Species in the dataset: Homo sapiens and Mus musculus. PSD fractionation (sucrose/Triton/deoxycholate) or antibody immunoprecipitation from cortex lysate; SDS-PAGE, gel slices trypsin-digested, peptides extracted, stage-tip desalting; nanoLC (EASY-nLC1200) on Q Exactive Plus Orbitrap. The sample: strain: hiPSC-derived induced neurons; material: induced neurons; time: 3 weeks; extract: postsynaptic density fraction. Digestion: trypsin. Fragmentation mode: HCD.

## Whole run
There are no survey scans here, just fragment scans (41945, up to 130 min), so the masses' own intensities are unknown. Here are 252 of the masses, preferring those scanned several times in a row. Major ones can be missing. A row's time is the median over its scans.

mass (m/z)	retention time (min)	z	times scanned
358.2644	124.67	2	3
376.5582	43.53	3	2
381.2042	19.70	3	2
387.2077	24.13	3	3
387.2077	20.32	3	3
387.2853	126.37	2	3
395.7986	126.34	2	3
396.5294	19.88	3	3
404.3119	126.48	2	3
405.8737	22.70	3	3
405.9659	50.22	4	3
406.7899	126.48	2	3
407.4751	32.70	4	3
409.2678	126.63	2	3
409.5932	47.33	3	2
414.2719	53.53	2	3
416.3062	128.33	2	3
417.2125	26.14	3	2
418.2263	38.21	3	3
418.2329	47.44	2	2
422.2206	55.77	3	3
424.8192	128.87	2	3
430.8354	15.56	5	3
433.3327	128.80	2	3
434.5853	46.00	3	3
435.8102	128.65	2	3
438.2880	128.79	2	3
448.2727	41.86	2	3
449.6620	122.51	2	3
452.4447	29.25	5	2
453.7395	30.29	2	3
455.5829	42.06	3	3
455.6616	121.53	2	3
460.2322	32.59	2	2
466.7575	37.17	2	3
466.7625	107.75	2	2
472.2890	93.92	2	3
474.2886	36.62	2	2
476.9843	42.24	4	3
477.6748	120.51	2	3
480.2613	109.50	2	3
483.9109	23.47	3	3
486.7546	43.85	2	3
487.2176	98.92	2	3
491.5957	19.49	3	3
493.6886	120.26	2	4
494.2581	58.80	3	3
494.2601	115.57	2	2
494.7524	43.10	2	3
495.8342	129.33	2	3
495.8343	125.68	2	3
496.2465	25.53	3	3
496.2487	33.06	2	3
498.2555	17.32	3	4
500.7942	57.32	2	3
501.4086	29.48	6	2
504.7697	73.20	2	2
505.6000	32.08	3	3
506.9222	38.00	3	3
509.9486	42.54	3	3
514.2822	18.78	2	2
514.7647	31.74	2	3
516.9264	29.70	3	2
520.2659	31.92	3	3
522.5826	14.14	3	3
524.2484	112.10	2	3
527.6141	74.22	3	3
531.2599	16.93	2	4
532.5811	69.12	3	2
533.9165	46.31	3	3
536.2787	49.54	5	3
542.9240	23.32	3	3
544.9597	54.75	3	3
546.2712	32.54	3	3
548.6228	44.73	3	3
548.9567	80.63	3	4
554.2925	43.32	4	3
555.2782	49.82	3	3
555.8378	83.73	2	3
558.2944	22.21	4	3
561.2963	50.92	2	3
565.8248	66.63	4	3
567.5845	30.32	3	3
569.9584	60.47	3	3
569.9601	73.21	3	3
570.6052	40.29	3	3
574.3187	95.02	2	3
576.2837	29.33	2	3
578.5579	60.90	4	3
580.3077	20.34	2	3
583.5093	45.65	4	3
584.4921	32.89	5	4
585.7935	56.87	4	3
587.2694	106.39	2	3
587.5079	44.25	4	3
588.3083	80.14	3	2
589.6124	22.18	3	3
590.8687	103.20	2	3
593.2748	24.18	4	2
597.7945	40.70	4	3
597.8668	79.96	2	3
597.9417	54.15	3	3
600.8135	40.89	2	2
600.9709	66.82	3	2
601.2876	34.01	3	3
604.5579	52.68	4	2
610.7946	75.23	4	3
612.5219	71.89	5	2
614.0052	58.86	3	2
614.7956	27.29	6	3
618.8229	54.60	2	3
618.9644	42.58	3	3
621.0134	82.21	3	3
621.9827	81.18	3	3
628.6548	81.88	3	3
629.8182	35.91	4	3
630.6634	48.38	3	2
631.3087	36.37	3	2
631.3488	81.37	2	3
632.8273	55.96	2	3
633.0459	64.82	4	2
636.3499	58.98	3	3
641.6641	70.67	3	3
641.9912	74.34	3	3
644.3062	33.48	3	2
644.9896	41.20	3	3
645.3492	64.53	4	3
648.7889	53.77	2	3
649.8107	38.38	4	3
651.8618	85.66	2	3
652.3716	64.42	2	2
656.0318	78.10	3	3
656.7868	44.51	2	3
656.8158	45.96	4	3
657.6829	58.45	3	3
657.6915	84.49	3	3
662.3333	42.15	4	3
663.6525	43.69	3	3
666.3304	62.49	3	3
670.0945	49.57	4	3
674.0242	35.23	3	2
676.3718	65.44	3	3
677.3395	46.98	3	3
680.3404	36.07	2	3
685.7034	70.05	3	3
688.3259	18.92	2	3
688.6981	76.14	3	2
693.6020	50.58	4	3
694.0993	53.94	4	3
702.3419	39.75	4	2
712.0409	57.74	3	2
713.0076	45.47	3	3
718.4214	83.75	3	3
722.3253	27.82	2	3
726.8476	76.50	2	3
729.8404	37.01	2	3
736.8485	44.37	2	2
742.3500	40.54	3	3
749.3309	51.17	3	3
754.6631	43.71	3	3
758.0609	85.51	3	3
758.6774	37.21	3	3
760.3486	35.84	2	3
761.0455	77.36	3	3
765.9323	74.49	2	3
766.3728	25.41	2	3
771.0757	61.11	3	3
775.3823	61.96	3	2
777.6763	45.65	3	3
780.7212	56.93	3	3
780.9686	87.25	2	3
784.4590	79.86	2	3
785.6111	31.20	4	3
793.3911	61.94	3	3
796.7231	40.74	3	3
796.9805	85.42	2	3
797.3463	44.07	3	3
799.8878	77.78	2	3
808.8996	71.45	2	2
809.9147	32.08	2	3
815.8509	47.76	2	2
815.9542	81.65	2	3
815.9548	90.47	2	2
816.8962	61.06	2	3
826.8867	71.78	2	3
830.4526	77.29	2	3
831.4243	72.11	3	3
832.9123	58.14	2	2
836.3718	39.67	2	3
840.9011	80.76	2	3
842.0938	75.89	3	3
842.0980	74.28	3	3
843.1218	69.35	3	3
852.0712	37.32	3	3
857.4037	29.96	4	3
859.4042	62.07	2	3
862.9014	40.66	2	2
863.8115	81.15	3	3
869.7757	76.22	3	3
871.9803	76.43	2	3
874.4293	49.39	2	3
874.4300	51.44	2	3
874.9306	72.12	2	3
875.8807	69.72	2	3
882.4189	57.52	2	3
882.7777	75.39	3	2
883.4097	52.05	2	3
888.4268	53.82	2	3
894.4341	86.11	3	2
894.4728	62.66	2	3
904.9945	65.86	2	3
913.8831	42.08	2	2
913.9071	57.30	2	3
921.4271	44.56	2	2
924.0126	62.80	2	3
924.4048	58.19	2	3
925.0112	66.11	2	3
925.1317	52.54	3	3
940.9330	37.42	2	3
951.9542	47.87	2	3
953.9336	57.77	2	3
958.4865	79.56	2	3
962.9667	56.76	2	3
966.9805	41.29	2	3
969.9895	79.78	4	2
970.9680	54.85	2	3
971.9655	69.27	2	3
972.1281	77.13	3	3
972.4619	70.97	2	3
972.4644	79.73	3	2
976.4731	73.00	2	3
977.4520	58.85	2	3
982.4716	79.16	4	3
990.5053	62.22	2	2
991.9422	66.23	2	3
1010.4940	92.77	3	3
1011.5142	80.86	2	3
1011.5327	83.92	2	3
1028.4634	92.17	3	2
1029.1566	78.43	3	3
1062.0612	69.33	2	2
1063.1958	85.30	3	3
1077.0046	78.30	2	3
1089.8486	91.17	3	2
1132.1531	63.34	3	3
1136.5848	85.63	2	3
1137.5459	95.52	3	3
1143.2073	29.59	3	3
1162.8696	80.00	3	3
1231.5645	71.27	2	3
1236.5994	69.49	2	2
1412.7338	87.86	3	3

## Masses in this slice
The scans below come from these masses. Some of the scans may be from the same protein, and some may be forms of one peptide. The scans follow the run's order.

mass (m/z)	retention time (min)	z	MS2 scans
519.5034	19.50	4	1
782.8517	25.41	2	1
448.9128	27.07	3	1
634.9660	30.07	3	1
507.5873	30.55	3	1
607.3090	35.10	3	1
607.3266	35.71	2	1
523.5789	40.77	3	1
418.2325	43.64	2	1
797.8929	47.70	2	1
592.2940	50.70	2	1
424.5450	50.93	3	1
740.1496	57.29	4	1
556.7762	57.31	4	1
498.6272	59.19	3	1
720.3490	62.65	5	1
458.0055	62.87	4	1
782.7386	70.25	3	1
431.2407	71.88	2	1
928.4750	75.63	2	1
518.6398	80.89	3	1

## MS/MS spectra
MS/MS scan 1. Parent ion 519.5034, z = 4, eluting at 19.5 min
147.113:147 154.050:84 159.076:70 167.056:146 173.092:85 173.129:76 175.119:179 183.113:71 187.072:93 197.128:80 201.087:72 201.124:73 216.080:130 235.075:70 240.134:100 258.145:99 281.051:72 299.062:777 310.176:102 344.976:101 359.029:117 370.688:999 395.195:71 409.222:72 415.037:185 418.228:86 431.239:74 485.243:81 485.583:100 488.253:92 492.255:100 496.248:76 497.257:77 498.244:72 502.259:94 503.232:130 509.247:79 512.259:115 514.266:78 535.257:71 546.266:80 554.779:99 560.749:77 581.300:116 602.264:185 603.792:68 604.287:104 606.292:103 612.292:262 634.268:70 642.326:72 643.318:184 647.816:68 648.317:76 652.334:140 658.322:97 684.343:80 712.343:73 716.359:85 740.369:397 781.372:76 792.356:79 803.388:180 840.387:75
Peak annotations:
147.113: y1 +K
581.300: y5
652.334: y6 +A
781.372: y7 +E
418.228: b7++
497.257: b9++ +AS
554.779: b10++ +D
612.292: b11++ +D
647.816: b12++ +A
712.343: b13++ +E
409.222: b7-H2O++
488.253: b9-H2O++
546.266: b10-NH3++
648.317: b12++ M+1
Best match: RLVHQNSASDDAEASM(ox)ISK
Estimated probability: 90%

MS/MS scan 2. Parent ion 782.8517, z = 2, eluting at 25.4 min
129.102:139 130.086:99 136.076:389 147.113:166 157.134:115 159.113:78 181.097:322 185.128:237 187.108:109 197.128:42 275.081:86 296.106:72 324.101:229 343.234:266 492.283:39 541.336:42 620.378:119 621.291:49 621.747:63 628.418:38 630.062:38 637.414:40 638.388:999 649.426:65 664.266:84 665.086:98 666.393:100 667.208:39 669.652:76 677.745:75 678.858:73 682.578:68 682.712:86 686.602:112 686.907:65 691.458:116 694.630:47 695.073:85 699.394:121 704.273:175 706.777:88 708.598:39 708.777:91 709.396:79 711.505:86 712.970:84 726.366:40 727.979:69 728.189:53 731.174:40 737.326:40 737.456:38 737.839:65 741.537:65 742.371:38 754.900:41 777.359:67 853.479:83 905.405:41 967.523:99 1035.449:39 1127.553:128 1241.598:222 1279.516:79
Peak annotations:
147.113: y1 +K
343.234: y3 +PV
541.336: y5 +PT
638.388: y6 +P
853.479: y8 +SQ
967.523: y9 +N
1127.553: y10 +C(cam)
1241.598: y11 +N
324.101: b2 +YC(cam)
129.102: y1-H2O
130.086: y1-NH3
620.378: y6-H2O
296.106: a2
197.128: int PV
275.081: int C(cam)N
492.283: int PPTPV
136.076: imm(Y)
Best match: YC(cam)NC(cam)NSQPPTPVK
Estimated probability: 99%

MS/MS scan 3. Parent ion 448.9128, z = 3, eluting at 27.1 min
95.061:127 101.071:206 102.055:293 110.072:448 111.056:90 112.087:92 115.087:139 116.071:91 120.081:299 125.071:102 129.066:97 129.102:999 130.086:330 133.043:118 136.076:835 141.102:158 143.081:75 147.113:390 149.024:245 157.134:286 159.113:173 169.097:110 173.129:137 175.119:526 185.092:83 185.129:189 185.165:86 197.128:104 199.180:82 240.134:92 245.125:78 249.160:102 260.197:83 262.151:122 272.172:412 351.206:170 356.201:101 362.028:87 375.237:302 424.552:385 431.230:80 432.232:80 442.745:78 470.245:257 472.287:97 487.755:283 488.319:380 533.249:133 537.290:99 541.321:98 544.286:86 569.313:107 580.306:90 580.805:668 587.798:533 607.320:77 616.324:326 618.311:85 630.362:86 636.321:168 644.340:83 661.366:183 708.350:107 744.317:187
Peak annotations:
175.119: y1 +R
262.151: y2 +S
375.237: y3 +L
488.319: y4 +L
356.201: b3 +RAQ
470.245: b4 +N
744.317: b6 +C(cam)N
245.125: y2-NH3
101.071: imm(Q)
112.087: imm(R-NH3)
133.043: imm(C(cam))
Best match: RAQNC(cam)NILLSR
Estimated probability: 90%
Close rivals: LASVSADAEVARR (prob. 5%)

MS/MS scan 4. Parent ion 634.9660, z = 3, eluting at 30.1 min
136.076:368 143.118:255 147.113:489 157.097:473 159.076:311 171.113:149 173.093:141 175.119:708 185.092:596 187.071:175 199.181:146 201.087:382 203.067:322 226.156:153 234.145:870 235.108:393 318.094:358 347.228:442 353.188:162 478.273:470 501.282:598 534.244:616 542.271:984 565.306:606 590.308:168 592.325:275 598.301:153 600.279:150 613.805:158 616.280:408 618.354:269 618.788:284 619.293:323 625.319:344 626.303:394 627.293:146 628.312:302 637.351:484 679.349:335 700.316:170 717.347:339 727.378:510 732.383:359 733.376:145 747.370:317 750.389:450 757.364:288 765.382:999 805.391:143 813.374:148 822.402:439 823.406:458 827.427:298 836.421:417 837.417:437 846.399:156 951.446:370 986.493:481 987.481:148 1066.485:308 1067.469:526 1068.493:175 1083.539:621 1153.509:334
Peak annotations:
147.113: y1 +K
234.145: y2 +S
347.228: y3 +I
565.306: y5 +SM
765.382: y7 +EA
836.421: y8 +A
951.446: y9 +D
1066.485: y10 +D
1153.509: y11 +S
478.273: b4
592.325: b5 +N
679.349: b6 +S
750.389: b7 +A
837.417: b8 +S
1067.469: b10 +DD
534.244: b10++
747.370: y7-H2O
732.383: b7-H2O
733.376: b7-NH3
318.094: int SDD
Best match: LVHQNSASDDAEASMISK
Estimated probability: 99%

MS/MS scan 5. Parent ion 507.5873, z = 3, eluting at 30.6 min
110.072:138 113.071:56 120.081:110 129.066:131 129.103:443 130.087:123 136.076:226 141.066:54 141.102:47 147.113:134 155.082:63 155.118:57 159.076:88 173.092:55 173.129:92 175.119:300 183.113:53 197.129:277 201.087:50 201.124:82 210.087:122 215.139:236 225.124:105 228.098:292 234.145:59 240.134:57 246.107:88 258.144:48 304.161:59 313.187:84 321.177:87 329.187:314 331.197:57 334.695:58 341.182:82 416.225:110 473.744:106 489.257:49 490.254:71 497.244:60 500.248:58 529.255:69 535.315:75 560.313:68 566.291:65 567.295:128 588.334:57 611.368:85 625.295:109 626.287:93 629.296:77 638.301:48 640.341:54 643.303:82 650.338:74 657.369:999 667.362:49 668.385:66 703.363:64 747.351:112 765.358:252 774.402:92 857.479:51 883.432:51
Peak annotations:
147.113: y1 +K
234.145: y2 +S
321.177: y3 +S
535.315: y5 +TL
650.338: y6 +D
765.358: y7 +D
643.303: b6
129.103: y1-H2O
130.087: y1-NH3
747.351: y7-H2O
240.134: b2-NH3
625.295: b6-H2O
626.287: b6-NH3
Best match: QKEADAIDDTLSSK
Estimated probability: 99%

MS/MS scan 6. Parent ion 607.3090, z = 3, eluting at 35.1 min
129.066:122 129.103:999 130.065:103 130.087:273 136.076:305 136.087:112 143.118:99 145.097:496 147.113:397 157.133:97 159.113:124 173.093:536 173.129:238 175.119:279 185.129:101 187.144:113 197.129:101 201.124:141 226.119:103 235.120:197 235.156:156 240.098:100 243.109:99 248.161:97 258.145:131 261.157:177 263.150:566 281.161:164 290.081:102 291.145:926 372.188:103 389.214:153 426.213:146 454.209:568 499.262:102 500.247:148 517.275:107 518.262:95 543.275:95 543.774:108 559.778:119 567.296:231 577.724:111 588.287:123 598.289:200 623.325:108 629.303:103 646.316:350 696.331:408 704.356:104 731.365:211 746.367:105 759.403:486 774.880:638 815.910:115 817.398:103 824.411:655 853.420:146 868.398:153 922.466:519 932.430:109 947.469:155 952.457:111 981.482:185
Peak annotations:
147.113: y1 +K
389.214: y3 +NQ
518.262: y4 +E
746.367: y6 +VE
623.325: y10++
731.365: y12++ +SE
774.880: y13++ +S
824.411: y14++ +V
173.093: b2 +TA
129.103: y1-H2O
130.087: y1-NH3
258.145: y2-NH3
372.188: y3-NH3
500.247: y4-H2O
815.910: y14-NH3++
145.097: a2
Best match: TAVSSELRTEVEENQK
Estimated probability: 99%

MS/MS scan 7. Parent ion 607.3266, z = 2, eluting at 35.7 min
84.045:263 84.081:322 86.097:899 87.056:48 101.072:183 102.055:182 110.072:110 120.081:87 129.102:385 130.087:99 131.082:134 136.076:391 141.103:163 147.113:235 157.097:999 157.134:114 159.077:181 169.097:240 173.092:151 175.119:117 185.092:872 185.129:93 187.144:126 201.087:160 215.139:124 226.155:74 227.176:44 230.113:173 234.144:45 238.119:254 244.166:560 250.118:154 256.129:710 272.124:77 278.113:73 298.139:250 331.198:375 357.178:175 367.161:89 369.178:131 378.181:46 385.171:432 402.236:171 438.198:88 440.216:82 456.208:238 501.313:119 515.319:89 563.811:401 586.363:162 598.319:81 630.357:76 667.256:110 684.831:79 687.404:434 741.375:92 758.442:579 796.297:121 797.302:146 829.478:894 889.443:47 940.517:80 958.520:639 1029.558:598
Peak annotations:
147.113: y1 +K
758.442: y7
829.478: y8 +A
958.520: y9 +E
1029.558: y10 +A
563.811: y11++ +P
185.092: b2 +SP
256.129: b3 +A
385.171: b4 +E
456.208: b5 +A
129.102: y1-H2O
130.087: y1-NH3
940.517: y9-H2O
238.119: b3-H2O
367.161: b4-H2O
438.198: b5-H2O
157.097: a2
357.178: a4
598.319: prec-H2O++
141.103: int PA-CO
169.097: int PA
173.092: int AE-CO
201.087: int AE
272.124: int AEA
298.139: int PAE
369.178: int PAEA
84.045: imm(E-H2O)
84.081: imm(K-NH3)
102.055: imm(E)
Best match: SPAEAKSPAEVK
Estimated probability: 99%

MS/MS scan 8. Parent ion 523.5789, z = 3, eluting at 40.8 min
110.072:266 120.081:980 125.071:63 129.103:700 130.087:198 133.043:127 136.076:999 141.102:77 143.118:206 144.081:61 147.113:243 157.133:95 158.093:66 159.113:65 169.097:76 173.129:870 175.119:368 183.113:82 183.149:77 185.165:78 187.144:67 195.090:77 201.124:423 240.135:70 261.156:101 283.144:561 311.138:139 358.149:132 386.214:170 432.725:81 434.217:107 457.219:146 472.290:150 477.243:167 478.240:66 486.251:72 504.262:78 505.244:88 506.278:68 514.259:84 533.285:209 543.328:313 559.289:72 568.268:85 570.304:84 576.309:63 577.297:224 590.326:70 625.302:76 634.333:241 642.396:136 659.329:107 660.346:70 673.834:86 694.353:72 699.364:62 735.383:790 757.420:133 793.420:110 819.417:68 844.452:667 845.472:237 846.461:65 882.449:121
Peak annotations:
147.113: y1 +K
261.156: y2 +N
577.297: y6
195.090: b2 +GH
358.149: b3 +Y
457.219: b4 +V
570.304: b5 +L
129.103: y1-H2O
130.087: y1-NH3
559.289: y6-H2O
110.072: imm(H)
120.081: imm(F)
133.043: imm(C(cam))
136.076: imm(Y)
Best match: GHYVLC(cam)DFGSATNK
Estimated probability: 99%
Likely interfering peptide: SISDVASPIR [z=2] - y1 175.119, b2 201.124, y4 472.290, y5 543.328, y6 642.396, y7 757.420, y8 844.452

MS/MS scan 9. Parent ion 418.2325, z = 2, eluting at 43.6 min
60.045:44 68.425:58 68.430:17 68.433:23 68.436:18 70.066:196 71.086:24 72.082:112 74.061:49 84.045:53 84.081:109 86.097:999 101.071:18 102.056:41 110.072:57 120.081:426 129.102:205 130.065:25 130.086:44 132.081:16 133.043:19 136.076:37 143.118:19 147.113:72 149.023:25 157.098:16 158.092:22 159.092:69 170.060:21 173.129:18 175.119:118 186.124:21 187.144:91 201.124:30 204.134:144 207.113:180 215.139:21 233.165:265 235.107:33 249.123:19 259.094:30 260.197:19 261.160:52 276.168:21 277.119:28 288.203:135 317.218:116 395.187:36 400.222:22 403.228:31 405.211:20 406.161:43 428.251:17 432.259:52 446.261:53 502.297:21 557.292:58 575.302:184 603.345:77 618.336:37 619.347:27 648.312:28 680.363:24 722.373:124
Peak annotations:
147.113: y1 +K
204.134: y2 +G
317.218: y3 +L
446.261: y4 +E
575.302: y5 +E
722.373: y6 +F
261.160: b2 +LF
129.102: y1-H2O
130.086: y1-NH3
186.124: y2-H2O
428.251: y4-H2O
557.292: y5-H2O
233.165: a2
249.123: int FE-CO
259.094: int EE
277.119: int FE
406.161: int FEE
84.045: imm(E-H2O)
84.081: imm(K-NH3)
86.097: imm(L/I)
102.056: imm(E)
120.081: imm(F)
Best match: LFEELGK
Estimated probability: 99%

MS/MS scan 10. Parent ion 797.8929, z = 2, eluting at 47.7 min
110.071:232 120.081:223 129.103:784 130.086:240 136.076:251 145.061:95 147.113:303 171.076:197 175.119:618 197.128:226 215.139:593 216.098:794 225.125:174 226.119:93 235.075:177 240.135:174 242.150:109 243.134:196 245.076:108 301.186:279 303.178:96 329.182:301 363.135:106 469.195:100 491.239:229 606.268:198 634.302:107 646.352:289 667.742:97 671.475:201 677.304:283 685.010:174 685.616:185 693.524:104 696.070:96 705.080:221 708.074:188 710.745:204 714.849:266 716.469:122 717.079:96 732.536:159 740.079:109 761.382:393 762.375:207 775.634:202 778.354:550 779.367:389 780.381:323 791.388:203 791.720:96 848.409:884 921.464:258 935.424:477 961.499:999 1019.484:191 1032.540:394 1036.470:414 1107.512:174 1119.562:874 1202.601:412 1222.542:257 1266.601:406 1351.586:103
Peak annotations:
175.119: y1 +R
303.178: y2 +Q
646.352: y5 +TEI
761.382: y6 +D
848.409: y7 +S
961.499: y8 +L
1032.540: y9 +A
1119.562: y10 +S
1266.601: y11 +M(ox)
145.061: b2 +SG
216.098: b3 +A
329.182: b4 +I
1202.601: y11-CH4SO
301.186: a4
242.150: int GAI
Best match: SGAIM(ox)SALSDTEIQR
Estimated probability: 99%

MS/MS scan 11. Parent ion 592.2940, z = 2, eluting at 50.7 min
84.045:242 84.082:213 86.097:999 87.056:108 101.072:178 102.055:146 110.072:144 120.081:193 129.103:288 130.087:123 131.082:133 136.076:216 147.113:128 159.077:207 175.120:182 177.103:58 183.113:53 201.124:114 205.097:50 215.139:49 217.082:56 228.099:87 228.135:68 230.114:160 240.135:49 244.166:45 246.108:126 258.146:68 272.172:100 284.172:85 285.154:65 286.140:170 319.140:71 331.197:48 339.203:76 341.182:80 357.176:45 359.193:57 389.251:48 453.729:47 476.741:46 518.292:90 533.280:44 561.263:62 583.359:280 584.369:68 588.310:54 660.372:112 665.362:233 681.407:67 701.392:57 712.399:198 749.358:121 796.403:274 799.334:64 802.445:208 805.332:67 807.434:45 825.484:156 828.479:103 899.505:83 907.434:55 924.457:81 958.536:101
Peak annotations:
175.120: y1 +R
389.251: y3 +LT
518.292: y4 +E
665.362: y5 +F
796.403: y6 +M
924.457: y7 +Q
159.077: b2 +SA
907.434: y7-NH3
453.729: y7-H2O++
131.082: a2
84.045: imm(E-H2O)
86.097: imm(L/I)
101.072: imm(Q)
102.055: imm(E)
120.081: imm(F)
Best match: SATQMFELTR
Estimated probability: 99%
Likely interfering peptide: DGLAFNAIVHK [z=2] - y1 147.113, y2 284.172, b3 286.140, b4 357.176, y6 681.407, y7 828.479, y8 899.505

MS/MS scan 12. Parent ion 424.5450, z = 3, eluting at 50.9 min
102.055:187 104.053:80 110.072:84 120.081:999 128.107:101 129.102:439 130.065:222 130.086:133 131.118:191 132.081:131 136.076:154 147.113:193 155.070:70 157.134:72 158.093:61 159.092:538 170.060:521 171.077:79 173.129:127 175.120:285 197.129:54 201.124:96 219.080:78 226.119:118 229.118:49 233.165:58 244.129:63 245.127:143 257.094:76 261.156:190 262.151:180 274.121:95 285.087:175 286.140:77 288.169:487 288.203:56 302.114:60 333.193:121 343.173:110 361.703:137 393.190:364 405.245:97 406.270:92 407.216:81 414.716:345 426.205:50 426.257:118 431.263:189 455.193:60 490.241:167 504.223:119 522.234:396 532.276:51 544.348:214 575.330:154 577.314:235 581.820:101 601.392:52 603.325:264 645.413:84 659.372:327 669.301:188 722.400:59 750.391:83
Peak annotations:
175.120: y1 +R
262.151: y2 +S
393.190: y3 +M
522.234: y4 +E
669.301: y5 +F
343.173: b3 +ADR
490.241: b4 +F
603.325: b5 +L
750.391: b6 +F
158.093: y1-NH3
245.127: y2-NH3
504.223: y4-H2O
575.330: a5
722.400: a6
102.055: imm(E)
104.053: imm(M)
120.081: imm(F)
Best match: ADRFLFEMSR
Estimated probability: 99%

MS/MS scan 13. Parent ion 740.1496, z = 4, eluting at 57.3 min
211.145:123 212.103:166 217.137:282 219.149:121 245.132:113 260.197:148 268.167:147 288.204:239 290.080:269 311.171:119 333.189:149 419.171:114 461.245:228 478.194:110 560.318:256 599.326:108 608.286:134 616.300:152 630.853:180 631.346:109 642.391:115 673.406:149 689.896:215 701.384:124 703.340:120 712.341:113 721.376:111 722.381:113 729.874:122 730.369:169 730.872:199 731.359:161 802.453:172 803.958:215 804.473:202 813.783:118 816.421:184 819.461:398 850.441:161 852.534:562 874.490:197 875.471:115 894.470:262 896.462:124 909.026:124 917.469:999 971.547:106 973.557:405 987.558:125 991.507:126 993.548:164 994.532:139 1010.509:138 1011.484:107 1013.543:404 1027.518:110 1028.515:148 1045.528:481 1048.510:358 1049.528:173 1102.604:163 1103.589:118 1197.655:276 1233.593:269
Peak annotations:
874.490: y9
971.547: y10 +P
1197.655: y12 +PE
599.326: y12++
803.958: y16++
909.026: y18++ +PI
819.461: y24+++
290.080: b2 +EC(cam)
Best match: EC(cam)PIPNVQNSPIPAKLPEPVKASEAAAK at M+2
Estimated probability: 80%

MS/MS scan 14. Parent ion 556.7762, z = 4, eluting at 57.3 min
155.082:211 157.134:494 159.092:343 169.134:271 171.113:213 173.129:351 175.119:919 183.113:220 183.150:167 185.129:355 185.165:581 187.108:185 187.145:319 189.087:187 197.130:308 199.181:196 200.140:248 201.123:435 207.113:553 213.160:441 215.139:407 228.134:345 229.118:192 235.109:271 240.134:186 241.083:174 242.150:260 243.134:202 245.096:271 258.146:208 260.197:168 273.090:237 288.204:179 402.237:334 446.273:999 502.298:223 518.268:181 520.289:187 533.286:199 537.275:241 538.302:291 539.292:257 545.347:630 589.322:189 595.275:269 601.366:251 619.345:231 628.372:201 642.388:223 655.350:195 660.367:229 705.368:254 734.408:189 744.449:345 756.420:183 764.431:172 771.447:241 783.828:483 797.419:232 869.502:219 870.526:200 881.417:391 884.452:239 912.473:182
Peak annotations:
175.119: y1 +R
288.204: y2 +L
446.273: y4 +SA
545.347: y5 +V
200.140: b2 +KA
595.275: b11++
783.828: b14++ +FDD
756.420: y7-NH3
183.113: b2-NH3
240.134: int VSA-H2O
258.146: int VSA
Best match: KAKENSEESGEFDDLVSALR
Estimated probability: 90%

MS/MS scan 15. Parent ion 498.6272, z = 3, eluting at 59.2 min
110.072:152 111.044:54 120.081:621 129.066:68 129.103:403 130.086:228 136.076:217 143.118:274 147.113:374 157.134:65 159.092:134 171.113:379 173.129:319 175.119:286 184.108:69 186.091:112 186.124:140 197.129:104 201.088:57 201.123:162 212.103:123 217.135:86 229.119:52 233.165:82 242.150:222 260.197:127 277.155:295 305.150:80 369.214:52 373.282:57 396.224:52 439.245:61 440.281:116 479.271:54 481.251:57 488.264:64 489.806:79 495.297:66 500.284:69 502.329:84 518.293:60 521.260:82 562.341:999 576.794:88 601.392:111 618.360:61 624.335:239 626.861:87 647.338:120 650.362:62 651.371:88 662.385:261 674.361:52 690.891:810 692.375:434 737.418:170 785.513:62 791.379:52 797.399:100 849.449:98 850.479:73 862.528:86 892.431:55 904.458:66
Peak annotations:
175.119: y1 +R
440.281: y7++
562.341: y9++ +PF
626.861: y10++ +E
662.385: y11++ +A
690.891: y12++ +G
171.113: b2 +LG
242.150: b3 +A
862.528: y7-NH3
651.371: b12-H2O++
143.118: a2
129.066: int GA
201.088: int AE
120.081: imm(F)
Best match: LGAEPFPLRLPQR
Estimated probability: 99%

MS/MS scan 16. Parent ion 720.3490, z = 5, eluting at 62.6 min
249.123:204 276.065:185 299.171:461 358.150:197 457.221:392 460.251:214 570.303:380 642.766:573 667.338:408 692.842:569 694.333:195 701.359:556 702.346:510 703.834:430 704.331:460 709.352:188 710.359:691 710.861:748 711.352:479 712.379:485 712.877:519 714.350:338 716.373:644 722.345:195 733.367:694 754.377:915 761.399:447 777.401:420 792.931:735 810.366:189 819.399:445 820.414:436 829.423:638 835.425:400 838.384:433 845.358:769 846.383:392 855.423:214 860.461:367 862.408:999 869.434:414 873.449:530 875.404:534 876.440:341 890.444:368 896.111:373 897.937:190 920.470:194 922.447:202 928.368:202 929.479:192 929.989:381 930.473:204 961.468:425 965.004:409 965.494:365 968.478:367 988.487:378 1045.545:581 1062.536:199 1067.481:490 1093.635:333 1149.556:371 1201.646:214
Peak annotations:
761.399: y6
860.461: y7 +V
1045.545: y9 +NA
1201.646: y11 +GV
716.373: y13++ +TE
829.423: y15++ +PQ(deam)
358.150: b3 +GHY
457.221: b4 +V
570.303: b5 +L
845.358: b7 +C(cam)D
820.414: y15-H2O++
Best match: GHYVLC(cam)DFGSATNKFQNPQ(deam)TEGVNAVEDEIKK at M+1
Estimated probability: 40%
Close rivals: GHYVLC(cam)DFGSATNKFQNPQTEGVNAVEDEIKK at M+2 (prob. 20%); GHYVLC(cam)DFGSATNKFQN(deam)PQTEGVNAVEDEIKK at M+1 (prob. 15%); GHYVLC(cam)DFGSATN(deam)KFQNPQTEGVNAVEDEIKK at M+1 (prob. 10%)

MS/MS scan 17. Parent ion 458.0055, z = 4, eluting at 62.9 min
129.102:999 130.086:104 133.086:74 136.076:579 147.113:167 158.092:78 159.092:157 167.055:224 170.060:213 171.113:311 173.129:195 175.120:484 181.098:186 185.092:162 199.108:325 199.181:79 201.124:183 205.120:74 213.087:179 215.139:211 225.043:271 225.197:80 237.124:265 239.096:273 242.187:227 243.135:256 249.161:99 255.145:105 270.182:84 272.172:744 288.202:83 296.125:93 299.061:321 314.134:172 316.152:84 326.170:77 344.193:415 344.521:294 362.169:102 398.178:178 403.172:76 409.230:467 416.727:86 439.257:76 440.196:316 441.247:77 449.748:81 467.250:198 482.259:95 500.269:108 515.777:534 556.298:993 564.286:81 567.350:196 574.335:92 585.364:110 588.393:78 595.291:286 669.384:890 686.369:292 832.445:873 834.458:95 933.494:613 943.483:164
Peak annotations:
175.120: y1 +R
272.172: y2 +P
409.230: y3 +H
205.120: y3++
556.298: y4 +F
669.384: y5 +I
832.445: y6 +Y
416.727: y6++
933.494: y7 +T
467.250: y7++
515.777: y8++ +P
242.187: b2 +IK
585.364: b5 +LET
158.092: y1-NH3
255.145: y2-NH3
564.286: y9-H2O++
567.350: b5-H2O
171.113: int PT-CO
173.129: int TV-CO
181.098: int PT-H2O
185.092: int DP-CO
199.108: int PT
201.124: int TV
213.087: int DP
215.139: int LE-CO
243.135: int LE
296.125: int DPT-H2O
314.134: int DPT
316.152: int TVD
362.169: int PTY
136.076: imm(Y)
Best match: IKLETVDPTYIFHPR
Estimated probability: 99%

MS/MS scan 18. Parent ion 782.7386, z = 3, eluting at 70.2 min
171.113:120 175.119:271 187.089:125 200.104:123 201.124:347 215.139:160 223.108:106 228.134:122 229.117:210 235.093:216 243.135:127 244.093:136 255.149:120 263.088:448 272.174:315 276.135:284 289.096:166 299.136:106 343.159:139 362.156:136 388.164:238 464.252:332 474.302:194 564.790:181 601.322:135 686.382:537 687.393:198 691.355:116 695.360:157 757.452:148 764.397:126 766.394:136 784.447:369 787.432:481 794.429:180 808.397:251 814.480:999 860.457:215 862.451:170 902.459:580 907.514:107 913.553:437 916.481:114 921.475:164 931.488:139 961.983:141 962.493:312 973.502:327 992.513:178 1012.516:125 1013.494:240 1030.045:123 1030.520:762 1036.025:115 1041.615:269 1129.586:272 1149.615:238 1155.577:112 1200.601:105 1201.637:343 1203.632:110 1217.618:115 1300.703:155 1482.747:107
Peak annotations:
175.119: y1 +R
474.302: y4 +IVS
686.382: y6 +PD
787.432: y7 +T
902.459: y8 +D
1030.520: y9 +Q
1129.586: y10 +V
808.397: y15++
229.117: b2 +DL
860.457: b7
931.488: b8 +A
1217.618: b11 +QSA
1012.516: y9-H2O
1013.494: y9-NH3
564.790: b10-H2O++
201.124: a2
343.159: int VQD
Best match: DLFNKLEAQSAVQDTPDIVSR
Estimated probability: 99%

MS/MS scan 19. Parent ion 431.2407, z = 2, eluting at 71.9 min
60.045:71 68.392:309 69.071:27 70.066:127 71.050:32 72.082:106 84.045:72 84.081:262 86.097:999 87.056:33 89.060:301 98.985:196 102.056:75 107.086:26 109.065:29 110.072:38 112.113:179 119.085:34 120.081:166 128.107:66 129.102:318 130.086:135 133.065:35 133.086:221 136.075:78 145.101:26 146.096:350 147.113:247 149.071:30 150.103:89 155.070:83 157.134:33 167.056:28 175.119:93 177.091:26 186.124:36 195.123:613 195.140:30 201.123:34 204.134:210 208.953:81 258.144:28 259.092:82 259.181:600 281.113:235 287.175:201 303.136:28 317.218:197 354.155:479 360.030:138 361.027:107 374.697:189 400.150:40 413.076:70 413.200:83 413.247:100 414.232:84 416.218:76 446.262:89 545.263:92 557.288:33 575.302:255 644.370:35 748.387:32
Peak annotations: -
Best match: no confident match

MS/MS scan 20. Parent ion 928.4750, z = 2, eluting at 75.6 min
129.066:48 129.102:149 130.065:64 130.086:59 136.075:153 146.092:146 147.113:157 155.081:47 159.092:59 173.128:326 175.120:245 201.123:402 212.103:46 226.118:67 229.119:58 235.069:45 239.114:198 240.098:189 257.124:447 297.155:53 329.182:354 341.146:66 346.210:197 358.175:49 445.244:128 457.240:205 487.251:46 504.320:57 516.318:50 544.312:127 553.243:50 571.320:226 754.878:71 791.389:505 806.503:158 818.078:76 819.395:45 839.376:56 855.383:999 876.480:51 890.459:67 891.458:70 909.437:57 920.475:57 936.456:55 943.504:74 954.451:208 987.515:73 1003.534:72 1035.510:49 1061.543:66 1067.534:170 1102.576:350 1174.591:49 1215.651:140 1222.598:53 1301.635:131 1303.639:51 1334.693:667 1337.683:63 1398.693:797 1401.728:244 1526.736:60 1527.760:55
Peak annotations:
175.120: y1 +R
855.383: y6
954.451: y7 +V
1067.534: y8 +L
1301.635: y10 +SF
1398.693: y11 +P
1526.736: y12 +Q
201.123: b2 +SL
329.182: b3 +Q
457.240: b4 +Q
791.389: y6-CH4SO
890.459: y7-CH4SO
1003.534: y8-CH4SO
1334.693: y11-CH4SO
754.878: y12-H2O++
819.395: y13-NH3++
173.128: a2
226.118: int QP
257.124: int QQ
445.244: int PSFL
544.312: int PSFLV
136.075: imm(Y)
891.458: y7-CH4SO M+1
Best match: SLQQPSFLVPYM(ox)LC(cam)R at M+1
Estimated probability: 99%

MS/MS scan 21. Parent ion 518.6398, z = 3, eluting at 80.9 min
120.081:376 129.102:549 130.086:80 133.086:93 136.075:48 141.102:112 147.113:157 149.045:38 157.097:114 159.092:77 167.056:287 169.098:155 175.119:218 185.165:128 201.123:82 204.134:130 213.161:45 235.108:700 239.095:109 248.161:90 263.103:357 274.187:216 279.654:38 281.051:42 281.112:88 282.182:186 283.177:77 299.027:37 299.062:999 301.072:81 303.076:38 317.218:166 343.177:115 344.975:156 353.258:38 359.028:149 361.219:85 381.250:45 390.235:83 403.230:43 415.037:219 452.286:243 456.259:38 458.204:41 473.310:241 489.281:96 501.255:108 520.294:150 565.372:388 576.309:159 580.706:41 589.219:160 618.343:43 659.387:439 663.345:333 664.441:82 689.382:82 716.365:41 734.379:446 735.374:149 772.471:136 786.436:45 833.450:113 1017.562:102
Peak annotations:
175.119: y1 +R
274.187: y2 +V
361.219: y3 +S
489.281: y4 +Q
576.309: y5 +S
663.345: y6 +S
734.379: y7 +A
833.450: y8 +V
1017.562: y10 +AL
157.097: b2 +GV
279.654: y5-H2O++
716.365: y7-H2O
129.102: a2
282.182: int PAL
381.250: int VPAL
452.286: int PALVA
565.372: int PALVAL
Best match: GVPALVALVASSQSVR
Estimated probability: 99%
Likely interfering peptide: DFIWGVIGK [z=2] - y1 147.113, y2 204.134, b2 263.103, y3 317.218, y5 473.310, y6 659.387, y7 772.471

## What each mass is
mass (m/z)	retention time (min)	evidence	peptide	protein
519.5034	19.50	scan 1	RLVHQNSASDDAEASM(ox)ISK	CUL1
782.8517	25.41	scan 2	YC(cam)NC(cam)NSQPPTPVK	PACS2
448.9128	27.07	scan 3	RAQNC(cam)NILLSR	DAAM1
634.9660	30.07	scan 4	LVHQNSASDDAEASMISK	CUL1
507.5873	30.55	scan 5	QKEADAIDDTLSSK	DAAM1
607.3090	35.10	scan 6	TAVSSELRTEVEENQK	UGGT1
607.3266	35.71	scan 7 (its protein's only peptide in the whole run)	SPAEAKSPAEVK	Nefh (rests on one peptide)
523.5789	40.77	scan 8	GHYVLC(cam)DFGSATNK	AAK1
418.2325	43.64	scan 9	LFEELGK	HSPA4 (or a close relative)
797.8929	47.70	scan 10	SGAIM(ox)SALSDTEIQR	PPFIA2 (or a close relative)
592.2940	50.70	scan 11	SATQMFELTR	DAAM1
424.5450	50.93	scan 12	ADRFLFEMSR	DAAM1
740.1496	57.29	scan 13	EC(cam)PIPNVQNSPIPAKLPEPVKASEAAAK at M+2 (uncertain)	AAK1, if the peptide is right
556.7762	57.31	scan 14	KAKENSEESGEFDDLVSALR	DAAM1
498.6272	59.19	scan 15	LGAEPFPLRLPQR	TCAF1
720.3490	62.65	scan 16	GHYVLC(cam)DFGSATNKFQNPQ(deam)TEGVNAVEDEIKK at M+1 (uncertain)	AAK1
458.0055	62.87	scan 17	IKLETVDPTYIFHPR	UBE4B
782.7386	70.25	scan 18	DLFNKLEAQSAVQDTPDIVSR	PACS2
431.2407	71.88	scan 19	not assigned	-
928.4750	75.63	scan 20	SLQQPSFLVPYM(ox)LC(cam)R at M+1	UBE4B
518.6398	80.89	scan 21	GVPALVALVASSQSVR	ARVCF

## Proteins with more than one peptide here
- Scans 1 and 4: 2 peptides of Cullin-1 (CUL1, Q13616). These scans cover residues 473-491 of its 776 residues.
- Scans 2 and 18: 2 peptides of Phosphofurin acidic cluster sorting protein 2 (PACS2, Q86VP3). These scans cover residues 538-550 and 616-636 of its 889 residues.
- Scans 3, 5, 11, 12 and 14: 5 peptides of Disheveled-associated activator of morphogenesis 1 (DAAM1, Q9Y4D1). These scans cover residues 359-368, 666-679, 692-702, 757-766 and 1022-1041 of its 1078 residues.
- Scans 8 and 16: 2 peptides of AP2-associated protein kinase 1 (AAK1, Q2M2I8). These scans cover residues 188-219 of its 961 residues. Scan 13 may belong here too.
- Scans 17 and 20: 2 peptides of Ubiquitin conjugation factor E4 B (UBE4B, O95155). These scans cover residues 481-495 and 701-715 of its 1302 residues.